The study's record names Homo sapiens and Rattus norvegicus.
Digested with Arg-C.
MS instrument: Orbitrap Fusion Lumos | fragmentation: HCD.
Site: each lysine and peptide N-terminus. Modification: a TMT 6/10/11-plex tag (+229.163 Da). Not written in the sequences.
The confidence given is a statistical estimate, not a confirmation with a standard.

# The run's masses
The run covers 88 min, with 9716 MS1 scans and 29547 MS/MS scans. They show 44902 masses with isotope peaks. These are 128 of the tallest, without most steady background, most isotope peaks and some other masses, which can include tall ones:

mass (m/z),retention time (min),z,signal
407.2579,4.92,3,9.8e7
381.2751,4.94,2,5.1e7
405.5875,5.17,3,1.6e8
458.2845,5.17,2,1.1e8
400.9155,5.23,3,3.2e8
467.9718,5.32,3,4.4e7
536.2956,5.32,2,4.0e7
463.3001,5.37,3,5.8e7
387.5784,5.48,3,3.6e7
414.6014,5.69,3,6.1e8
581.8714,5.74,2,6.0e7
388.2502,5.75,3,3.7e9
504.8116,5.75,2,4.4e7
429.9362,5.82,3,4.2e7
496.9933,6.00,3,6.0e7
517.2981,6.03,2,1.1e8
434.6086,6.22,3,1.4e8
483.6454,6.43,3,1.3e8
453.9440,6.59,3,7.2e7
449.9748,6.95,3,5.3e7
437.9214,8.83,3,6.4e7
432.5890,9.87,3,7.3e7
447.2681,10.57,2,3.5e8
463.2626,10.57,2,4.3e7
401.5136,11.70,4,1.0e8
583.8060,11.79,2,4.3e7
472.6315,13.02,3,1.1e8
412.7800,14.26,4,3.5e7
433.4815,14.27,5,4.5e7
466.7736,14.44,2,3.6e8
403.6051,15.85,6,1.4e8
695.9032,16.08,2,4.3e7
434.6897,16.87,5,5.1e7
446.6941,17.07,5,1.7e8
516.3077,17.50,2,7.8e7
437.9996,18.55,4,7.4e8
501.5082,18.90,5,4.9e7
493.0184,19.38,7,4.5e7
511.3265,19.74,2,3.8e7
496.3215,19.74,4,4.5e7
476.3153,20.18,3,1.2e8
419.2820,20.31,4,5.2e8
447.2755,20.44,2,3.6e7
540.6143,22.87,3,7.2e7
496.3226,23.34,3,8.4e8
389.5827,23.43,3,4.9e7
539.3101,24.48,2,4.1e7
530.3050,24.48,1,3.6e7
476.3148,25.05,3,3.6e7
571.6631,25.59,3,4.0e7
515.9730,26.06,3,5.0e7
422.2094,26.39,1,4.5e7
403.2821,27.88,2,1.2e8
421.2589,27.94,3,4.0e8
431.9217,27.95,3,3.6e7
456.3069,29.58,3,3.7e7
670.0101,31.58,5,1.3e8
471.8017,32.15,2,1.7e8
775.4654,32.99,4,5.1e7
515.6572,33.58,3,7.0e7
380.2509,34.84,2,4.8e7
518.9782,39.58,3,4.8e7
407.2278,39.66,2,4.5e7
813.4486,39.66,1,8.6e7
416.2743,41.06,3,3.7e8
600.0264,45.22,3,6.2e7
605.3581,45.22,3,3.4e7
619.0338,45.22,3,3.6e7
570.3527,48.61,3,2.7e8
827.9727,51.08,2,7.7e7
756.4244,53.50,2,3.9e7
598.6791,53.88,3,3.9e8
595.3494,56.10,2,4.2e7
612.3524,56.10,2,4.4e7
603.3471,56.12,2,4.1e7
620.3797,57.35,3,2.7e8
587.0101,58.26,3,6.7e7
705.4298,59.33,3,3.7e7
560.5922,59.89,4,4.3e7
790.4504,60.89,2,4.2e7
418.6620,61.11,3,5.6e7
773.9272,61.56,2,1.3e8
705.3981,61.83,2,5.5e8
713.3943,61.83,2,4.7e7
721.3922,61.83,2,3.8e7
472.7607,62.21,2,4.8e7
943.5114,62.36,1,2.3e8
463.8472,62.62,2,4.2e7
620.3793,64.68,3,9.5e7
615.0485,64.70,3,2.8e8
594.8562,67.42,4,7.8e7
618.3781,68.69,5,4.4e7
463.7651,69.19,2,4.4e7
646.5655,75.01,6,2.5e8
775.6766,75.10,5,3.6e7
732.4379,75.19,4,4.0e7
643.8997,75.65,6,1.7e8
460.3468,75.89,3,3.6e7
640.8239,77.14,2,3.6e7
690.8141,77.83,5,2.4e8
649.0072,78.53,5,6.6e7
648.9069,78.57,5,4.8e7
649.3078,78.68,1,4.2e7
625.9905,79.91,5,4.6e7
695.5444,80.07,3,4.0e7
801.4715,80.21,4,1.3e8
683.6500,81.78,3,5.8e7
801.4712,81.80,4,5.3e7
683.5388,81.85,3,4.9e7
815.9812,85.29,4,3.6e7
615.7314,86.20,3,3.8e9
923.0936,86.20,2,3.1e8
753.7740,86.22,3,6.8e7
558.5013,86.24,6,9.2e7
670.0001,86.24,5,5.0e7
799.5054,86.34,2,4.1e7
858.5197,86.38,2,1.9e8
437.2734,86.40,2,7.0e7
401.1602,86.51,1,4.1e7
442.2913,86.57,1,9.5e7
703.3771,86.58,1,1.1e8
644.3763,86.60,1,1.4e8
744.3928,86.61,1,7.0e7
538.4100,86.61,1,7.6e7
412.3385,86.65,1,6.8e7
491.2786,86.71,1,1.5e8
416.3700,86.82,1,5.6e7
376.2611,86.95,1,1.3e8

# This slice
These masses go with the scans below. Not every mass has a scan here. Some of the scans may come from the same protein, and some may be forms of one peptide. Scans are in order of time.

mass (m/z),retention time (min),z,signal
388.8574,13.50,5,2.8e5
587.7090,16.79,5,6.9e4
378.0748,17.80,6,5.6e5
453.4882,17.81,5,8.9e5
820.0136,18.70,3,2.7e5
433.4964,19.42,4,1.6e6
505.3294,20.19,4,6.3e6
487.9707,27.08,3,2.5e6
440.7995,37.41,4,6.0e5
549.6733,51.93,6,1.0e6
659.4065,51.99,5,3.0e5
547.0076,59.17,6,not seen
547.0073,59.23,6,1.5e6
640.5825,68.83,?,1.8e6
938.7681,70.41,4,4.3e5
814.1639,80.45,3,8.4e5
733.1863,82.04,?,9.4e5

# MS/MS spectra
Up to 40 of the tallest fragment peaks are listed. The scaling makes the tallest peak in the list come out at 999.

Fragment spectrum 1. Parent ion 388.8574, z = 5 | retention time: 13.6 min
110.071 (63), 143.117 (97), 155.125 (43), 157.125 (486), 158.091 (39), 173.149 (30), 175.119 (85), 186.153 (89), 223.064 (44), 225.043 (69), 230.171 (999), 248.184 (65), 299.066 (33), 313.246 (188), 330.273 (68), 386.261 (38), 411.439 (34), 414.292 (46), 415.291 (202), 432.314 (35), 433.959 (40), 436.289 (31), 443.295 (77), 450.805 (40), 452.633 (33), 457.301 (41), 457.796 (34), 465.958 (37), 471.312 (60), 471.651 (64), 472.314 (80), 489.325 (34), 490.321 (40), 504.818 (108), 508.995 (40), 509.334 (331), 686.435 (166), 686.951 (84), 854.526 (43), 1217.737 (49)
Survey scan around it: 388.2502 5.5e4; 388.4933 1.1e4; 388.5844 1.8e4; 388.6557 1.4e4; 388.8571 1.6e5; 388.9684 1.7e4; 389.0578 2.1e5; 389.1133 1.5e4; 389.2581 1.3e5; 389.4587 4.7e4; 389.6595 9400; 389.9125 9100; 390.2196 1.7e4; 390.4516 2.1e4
Interpretation: no reliable match

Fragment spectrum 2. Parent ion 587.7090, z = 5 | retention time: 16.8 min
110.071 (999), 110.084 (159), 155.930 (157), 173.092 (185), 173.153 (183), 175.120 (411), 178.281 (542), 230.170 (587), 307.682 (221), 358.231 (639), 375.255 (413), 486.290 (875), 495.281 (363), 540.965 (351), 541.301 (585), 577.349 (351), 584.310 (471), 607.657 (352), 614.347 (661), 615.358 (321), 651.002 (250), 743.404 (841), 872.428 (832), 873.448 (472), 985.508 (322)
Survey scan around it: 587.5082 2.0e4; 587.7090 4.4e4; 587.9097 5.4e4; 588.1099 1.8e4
Interpretation: QQQEELEAEHGTGDKPAAPRER (probable)
From: Bystin (BYSL, Q13895, Homo sapiens)
Annotation:
110.071 H immonium
175.120 y1
230.170 cleaved tag
358.231 b1
486.290 b2
495.281 y12^3
540.965 y13^3
541.301 y13^3+i
577.349 y8^2
584.310 parent-NH3^5
607.657 y15^3
614.347 b3
872.428 b5
985.508 b6

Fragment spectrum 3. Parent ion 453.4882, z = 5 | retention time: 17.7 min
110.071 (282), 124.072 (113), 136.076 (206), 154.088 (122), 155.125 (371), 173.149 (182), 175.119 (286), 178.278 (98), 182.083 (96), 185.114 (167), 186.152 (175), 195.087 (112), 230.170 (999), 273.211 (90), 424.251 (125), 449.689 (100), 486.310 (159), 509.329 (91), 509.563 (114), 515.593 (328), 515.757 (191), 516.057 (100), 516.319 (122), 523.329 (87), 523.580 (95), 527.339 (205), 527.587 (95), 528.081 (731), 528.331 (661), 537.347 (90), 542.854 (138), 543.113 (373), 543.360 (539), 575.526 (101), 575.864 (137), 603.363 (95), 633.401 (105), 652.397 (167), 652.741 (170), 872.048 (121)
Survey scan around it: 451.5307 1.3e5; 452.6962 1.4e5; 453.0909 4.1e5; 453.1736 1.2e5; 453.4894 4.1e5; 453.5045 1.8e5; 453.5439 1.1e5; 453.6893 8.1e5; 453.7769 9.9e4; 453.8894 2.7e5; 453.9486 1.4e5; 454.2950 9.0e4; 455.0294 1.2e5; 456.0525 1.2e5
Interpretation: HGLYEKKKTSR (possible)
From: Small ribosomal subunit protein eS24 (RPS24, P62847, Homo sapiens), if the peptide is right
Annotation:
110.071 H immonium
136.076 Y immonium
175.119 y1
230.170 cleaved tag
424.251 b2

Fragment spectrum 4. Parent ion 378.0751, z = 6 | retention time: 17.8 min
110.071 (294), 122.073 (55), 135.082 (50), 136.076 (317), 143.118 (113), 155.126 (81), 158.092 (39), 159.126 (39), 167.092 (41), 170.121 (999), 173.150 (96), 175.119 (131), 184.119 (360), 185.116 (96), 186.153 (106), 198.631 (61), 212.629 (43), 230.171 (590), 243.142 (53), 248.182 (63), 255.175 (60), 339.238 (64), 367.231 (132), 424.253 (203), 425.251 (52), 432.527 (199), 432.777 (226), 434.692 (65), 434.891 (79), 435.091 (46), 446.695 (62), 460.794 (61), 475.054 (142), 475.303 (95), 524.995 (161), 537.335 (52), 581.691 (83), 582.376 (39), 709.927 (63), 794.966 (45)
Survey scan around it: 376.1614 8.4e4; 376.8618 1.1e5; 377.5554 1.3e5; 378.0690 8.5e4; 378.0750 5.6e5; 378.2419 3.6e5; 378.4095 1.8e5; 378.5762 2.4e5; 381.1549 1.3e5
Interpretation: HGLYEKKKTSR (probable)
From: Small ribosomal subunit protein eS24 (RPS24, P62847, Homo sapiens)
Annotation:
110.071 H immonium
136.076 Y immonium
158.092 y1-NH3
175.119 y1
184.119 b1^2
212.629 b2^2
230.171 cleaved tag
339.238 a1
367.231 b1
424.253 b2
537.335 b3

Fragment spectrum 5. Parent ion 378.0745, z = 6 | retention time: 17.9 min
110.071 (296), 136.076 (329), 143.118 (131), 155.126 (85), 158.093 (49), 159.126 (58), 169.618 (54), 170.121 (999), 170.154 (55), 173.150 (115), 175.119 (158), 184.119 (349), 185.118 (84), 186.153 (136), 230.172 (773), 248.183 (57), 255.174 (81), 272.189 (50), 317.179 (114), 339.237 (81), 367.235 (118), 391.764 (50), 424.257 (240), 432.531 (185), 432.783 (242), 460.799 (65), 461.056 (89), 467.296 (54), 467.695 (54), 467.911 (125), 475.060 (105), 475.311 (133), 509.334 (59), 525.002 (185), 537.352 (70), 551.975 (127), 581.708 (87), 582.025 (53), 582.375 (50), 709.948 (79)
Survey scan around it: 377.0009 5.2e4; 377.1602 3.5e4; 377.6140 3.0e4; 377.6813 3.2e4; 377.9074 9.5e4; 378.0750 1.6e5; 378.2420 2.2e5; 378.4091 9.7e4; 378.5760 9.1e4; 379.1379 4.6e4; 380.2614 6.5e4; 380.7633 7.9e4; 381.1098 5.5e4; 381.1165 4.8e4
Same precursor as scan 4 and at about the same time. Shared peaks include that scan's b1, b1^2, b2 and y1.
Interpretation: HGLYEKKKTSR (probable)
From: Small ribosomal subunit protein eS24 (RPS24, P62847, Homo sapiens)
Annotation:
110.071 H immonium
136.076 Y immonium
158.093 y1-NH3
175.119 y1
184.119 b1^2
230.172 cleaved tag
339.237 a1
367.235 b1
424.257 b2
509.334 a3

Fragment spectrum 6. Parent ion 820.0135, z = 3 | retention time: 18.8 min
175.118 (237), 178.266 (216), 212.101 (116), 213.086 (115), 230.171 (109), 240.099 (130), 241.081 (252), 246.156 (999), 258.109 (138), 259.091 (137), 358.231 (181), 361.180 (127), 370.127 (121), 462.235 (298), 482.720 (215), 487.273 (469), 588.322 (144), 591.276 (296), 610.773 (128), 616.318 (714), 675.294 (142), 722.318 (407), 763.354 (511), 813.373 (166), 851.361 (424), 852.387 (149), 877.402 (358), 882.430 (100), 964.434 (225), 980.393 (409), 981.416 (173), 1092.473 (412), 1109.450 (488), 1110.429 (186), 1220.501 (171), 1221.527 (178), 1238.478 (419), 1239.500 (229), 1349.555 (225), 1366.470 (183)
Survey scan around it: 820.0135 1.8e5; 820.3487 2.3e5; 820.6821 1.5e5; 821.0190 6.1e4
Interpretation: QEEM[+15.9949]NSQQEEEEMETDAR (confident)
From: Splicing factor 3B subunit 2 (SF3B2, Q13435, Homo sapiens)
Annotation:
175.118 y1
230.171 cleaved tag
240.099 internal QE-H2O
246.156 y2
258.109 internal QE
358.231 b1
361.180 y3
462.235 y4
487.273 b2
588.322 a3
591.276 y5
616.318 b3
722.318 y6
763.354 b4
851.361 y7
877.402 b5
964.434 b6
980.393 y8
1092.473 b7
1109.450 y9
1220.501 y10-H2O
1238.478 y10

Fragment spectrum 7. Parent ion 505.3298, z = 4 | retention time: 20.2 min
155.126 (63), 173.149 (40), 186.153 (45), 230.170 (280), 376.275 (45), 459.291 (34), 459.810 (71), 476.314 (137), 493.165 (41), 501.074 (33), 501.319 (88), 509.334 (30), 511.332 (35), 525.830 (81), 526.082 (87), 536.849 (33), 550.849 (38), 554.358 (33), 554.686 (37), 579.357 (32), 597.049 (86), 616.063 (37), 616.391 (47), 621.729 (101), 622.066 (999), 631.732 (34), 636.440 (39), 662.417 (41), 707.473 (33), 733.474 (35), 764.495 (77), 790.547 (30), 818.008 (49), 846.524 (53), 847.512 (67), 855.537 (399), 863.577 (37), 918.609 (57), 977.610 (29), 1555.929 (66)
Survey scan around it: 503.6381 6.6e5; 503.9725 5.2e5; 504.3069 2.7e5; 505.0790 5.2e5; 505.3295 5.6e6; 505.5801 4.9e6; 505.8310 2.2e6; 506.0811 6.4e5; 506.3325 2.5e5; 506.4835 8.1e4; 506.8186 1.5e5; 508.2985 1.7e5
Interpretation: GTAKANVGAGKK (probable)
From: Small ribosomal subunit protein eS24 (RPS24, P62847, Homo sapiens)
Annotation:
230.170 cleaved tag
376.275 y1
459.810 y5^2
501.074 parent-NH3^4
501.319 b6^2
550.849 b7^2
579.357 b8^2
790.547 y3
918.609 y5

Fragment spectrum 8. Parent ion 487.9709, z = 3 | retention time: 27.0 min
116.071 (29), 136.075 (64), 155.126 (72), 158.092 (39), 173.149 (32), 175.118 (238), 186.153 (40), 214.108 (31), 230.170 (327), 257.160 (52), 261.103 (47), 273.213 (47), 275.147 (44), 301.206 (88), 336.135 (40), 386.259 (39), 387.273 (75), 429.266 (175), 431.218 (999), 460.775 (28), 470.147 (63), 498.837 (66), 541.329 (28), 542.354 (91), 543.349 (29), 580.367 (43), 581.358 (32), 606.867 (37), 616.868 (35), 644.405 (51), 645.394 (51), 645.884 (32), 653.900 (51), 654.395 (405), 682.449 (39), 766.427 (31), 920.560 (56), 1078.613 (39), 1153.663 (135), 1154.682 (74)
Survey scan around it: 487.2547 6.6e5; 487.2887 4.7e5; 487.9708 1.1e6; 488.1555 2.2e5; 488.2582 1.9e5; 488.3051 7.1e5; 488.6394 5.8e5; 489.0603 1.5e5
Interpretation: AQLPKYQR (confident)
From: BUB3-interacting and GLEBS motif-containing protein ZNF207 (ZNF207, O43670, Homo sapiens)
Annotation:
136.075 Y immonium
158.092 y1-NH3
175.118 y1
230.170 cleaved tag
273.213 a1
301.206 b1
429.266 b2
460.775 y5^2
498.837 b5^2
542.354 b3
580.367 b6^2
581.358 y7^2
644.405 b7^2
920.560 y5

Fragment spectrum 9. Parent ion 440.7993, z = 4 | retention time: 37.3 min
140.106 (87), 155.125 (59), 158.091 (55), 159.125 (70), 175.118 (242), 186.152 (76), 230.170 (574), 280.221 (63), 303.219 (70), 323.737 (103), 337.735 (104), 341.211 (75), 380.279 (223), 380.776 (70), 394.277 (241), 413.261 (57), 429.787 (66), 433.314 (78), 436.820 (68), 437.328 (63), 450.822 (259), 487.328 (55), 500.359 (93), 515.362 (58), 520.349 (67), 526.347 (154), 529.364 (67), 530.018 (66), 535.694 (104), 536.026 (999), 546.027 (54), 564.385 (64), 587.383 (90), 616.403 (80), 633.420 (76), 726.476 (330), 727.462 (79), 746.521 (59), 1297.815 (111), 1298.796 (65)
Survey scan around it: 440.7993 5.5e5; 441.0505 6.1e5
Interpretation: KSLLVQTKR (confident)
From: Large ribosomal subunit protein uL3 (RPL3, P39023, Homo sapiens)
Annotation:
158.091 y1-NH3
175.118 y1
230.170 cleaved tag
337.735 b2^2
394.277 b3^2
450.822 b4^2
487.328 y6^2
500.359 b5^2
515.362 y2-NH3
529.364 b8^3
564.385 b6^2
587.383 y8^2
616.403 y3-NH3
633.420 y3

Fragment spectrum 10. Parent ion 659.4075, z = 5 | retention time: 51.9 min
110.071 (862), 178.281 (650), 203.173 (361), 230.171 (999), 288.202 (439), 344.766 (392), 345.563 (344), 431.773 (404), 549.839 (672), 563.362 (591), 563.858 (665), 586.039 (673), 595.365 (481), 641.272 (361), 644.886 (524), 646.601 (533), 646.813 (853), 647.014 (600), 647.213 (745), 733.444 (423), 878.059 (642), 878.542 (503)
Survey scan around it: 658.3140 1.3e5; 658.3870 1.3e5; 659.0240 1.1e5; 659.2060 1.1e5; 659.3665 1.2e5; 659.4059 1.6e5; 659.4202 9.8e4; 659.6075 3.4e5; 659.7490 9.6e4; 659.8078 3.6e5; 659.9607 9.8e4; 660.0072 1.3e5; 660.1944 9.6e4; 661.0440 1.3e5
Interpretation: KQM[+15.9949]VIDVLHPGKATVPKTEIR (probable)
From: Small ribosomal subunit protein eS24 (RPS24, P62847, Homo sapiens)
Annotation:
110.071 H immonium
230.171 cleaved tag
288.202 y2
431.773 b3^2
595.365 b6^2
644.886 b7^2
878.059 y12^2

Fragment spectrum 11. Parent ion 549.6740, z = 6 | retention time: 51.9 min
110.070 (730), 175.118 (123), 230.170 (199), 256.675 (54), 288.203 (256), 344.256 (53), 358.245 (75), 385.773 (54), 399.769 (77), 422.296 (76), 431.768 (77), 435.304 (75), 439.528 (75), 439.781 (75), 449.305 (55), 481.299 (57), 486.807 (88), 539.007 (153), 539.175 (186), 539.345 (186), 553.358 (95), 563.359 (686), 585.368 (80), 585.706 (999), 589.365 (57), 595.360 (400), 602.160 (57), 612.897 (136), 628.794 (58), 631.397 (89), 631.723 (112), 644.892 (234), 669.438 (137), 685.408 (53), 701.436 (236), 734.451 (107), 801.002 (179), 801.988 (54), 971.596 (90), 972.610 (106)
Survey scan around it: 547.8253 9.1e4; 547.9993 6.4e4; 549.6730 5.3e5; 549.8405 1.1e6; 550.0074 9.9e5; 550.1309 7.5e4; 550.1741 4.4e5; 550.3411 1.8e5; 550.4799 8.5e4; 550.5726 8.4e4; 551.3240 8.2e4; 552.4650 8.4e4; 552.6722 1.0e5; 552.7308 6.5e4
Same neutral mass as scan 10, in a different charge state and at about the same time. The peaks in common include scan 10's b3^2, b6^2, b7^2 and y2.
Interpretation: KQM[+15.9949]VIDVLHPGKATVPKTEIR (confident)
From: Small ribosomal subunit protein eS24 (RPS24, P62847, Homo sapiens)
Annotation:
110.070 H immonium
175.118 y1
230.170 cleaved tag
288.203 y2
358.245 b2^2
431.768 b3^2
481.299 b4^2
486.807 y6^2
539.007 parent-CH4SO^6
539.175 parent-CH4SO^6+i
539.345 parent-CH4SO^6+2i
553.358 y11^3
585.706 y12^3
595.360 b6^2
631.397 y13^3
644.892 b7^2
685.408 internal PKTE
701.436 b8^2
801.002 y10^2
972.610 y6

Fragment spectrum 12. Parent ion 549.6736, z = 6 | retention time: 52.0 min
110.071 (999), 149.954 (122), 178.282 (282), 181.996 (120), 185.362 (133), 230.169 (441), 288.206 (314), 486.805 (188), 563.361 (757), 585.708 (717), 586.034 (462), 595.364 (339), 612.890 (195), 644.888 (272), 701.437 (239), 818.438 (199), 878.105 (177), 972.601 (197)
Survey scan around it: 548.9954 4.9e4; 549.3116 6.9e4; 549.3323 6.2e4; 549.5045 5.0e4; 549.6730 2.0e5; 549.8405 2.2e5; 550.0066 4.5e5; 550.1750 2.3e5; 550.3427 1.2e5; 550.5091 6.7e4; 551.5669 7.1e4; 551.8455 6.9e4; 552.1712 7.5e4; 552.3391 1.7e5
Same precursor as scan 11 and at about the same time. Recurring here: that scan's b6^2, b7^2, b8^2, y2, y6, y6^2 and y12^3.
Interpretation: KQM[+15.9949]VIDVLHPGKATVPKTEIR (probable)
From: Small ribosomal subunit protein eS24 (RPS24, P62847, Homo sapiens)
Annotation:
110.071 H immonium
288.206 y2
486.805 y6^2
585.708 y12^3
595.364 b6^2
644.888 b7^2
701.437 b8^2
972.601 y6

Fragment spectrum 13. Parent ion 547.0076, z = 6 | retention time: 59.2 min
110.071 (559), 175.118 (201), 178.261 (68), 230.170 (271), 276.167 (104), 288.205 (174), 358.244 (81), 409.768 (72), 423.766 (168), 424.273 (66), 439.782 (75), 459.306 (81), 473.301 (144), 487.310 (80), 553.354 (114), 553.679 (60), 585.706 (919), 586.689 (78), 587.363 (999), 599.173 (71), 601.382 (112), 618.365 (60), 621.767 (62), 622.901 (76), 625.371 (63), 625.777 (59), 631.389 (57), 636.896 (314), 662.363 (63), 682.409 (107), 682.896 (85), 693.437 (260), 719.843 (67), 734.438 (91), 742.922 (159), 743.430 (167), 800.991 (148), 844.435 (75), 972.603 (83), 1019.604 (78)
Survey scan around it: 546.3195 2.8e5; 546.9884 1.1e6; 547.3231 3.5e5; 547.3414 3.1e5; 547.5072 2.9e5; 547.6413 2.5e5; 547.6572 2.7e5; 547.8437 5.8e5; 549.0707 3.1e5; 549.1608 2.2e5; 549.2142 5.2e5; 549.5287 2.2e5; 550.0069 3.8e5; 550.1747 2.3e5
Against scan 12, this peptide measures about 16.00 Da lighter. Recurring here: that scan's y2, y6 and y12^3. Shifted by that mass, divided by the ion's charge: that scan's b6^2 to 587.363, b7^2 to 636.896, b8^2 to 693.437.
Interpretation: KQMVIDVLHPGKATVPKTEIR (confident)
From: Small ribosomal subunit protein eS24 (RPS24, P62847, Homo sapiens)
Annotation:
110.071 H immonium
175.118 y1
230.170 cleaved tag
288.205 y2
358.244 b2^2
423.766 b3^2
473.301 b4^2
553.354 y11^3
585.706 y12^3
587.363 b6^2
631.389 y13^3
636.896 b7^2
693.437 b8^2
972.603 y6

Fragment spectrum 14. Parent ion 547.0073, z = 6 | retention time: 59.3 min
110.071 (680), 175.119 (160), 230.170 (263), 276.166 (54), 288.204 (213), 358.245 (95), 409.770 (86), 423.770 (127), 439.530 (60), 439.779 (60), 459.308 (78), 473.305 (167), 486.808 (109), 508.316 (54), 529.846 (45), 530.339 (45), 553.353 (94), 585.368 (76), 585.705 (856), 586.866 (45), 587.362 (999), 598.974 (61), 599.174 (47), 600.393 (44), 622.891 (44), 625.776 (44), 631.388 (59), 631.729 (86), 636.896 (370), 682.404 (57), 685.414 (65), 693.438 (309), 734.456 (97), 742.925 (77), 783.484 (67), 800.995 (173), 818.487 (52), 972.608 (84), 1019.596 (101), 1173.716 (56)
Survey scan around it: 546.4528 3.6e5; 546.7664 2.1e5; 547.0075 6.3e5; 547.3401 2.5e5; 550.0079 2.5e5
The same precursor as scan 13 and at about the same time. Recurring here: scan 13's b7^2, b8^2, y1, y2, y6, y11^3, y12^3 and y13^3.
Interpretation: KQMVIDVLHPGKATVPKTEIR (confident)
From: Small ribosomal subunit protein eS24 (RPS24, P62847, Homo sapiens)
Annotation:
110.071 H immonium
175.119 y1
230.170 cleaved tag
288.204 y2
358.245 b2^2
423.770 b3^2
473.305 b4^2
486.808 y6^2
508.316 b9^3
529.846 b5^2
553.353 y11^3
585.705 y12^3
586.866 y8^2
587.362 b6^2
631.388 y13^3
636.896 b7^2
685.414 internal PKTE
693.438 b8^2
972.608 y6
1173.716 b6

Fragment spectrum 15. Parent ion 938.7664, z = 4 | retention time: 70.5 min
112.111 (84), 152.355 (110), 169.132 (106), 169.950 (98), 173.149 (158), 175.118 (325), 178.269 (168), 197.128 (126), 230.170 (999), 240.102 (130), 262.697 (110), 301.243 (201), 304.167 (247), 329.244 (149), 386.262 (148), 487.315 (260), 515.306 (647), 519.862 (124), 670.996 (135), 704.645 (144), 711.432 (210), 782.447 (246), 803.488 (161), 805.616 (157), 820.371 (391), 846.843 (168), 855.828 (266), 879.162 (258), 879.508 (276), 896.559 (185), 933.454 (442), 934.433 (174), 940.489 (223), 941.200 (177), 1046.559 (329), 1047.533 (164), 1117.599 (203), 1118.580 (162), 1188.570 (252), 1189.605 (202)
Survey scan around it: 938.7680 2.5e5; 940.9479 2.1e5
Interpretation: VGEPVALSEEERLKLAQQQAALLMQQEER (probable)
From: Splicing factor 3B subunit 2 (SF3B2, Q13435, Homo sapiens)
Annotation:
175.118 y1
230.170 cleaved tag
301.243 a1
304.167 y2
329.244 b1
386.262 b2
487.315 a3
515.306 b3
711.432 b5
782.447 b6
820.371 y6
879.162 b20^3
933.454 y7

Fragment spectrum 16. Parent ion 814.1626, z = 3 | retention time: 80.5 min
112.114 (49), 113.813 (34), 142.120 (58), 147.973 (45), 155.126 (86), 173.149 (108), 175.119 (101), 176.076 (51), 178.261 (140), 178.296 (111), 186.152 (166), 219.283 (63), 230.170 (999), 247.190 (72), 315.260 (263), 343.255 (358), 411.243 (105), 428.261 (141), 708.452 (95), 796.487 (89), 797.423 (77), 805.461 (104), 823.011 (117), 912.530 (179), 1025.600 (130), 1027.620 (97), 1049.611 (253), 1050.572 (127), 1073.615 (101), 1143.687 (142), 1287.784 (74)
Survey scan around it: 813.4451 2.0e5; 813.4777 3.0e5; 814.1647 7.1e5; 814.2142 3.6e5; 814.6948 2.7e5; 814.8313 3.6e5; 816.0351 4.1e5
Interpretation: LPLQDVYKIGGIGTVPVGR (probable)
From: Elongation factor 1-alpha 1 (EEF1A1, P68104, Homo sapiens) (or a close relative)
Annotation:
175.119 y1
230.170 cleaved tag
315.260 a1
343.255 b1
411.243 y4-NH3
428.261 y4
796.487 b5
823.011 y14^2
912.530 y10
1025.600 y11
1049.611 y18^2

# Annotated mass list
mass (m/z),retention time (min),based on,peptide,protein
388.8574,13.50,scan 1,not assigned,-
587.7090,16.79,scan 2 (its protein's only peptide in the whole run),QQQEELEAEHGTGDKPAAPRER,BYSL (rests on one peptide)
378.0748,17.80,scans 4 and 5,HGLYEKKKTSR,RPS24
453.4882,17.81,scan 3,HGLYEKKKTSR (uncertain),"RPS24, if the peptide is right"
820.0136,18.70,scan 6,QEEM[+15.9949]NSQQEEEEMETDAR,SF3B2
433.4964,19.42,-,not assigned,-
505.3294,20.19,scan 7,GTAKANVGAGKK,RPS24
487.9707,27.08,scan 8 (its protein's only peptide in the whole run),AQLPKYQR,ZNF207 (rests on one peptide)
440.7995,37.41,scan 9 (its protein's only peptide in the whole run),KSLLVQTKR,RPL3 (rests on one peptide)
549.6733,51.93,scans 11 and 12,KQM[+15.9949]VIDVLHPGKATVPKTEIR,RPS24
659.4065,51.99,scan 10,KQM[+15.9949]VIDVLHPGKATVPKTEIR,RPS24
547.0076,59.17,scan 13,KQMVIDVLHPGKATVPKTEIR,RPS24
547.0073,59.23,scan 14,KQMVIDVLHPGKATVPKTEIR,RPS24
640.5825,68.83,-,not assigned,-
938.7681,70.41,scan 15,VGEPVALSEEERLKLAQQQAALLMQQEER,SF3B2
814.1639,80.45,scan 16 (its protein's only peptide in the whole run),LPLQDVYKIGGIGTVPVGR,EEF1A1 (or a close relative) (rests on one peptide)
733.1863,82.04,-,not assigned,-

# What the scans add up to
- Scans 4, 5, 7, 10, 11, 12, 13 and 14: 3 peptides of Small ribosomal subunit protein eS24 (RPS24, P62847, Homo sapiens). These scans cover residues 21-41, 94-104 and 119-130 of its 133 residues. Scan 3 may belong here too.
- Scans 6 and 15: 2 peptides of Splicing factor 3B subunit 2 (SF3B2, Q13435, Homo sapiens). These scans cover residues 135-163 and 284-301 of its 895 residues.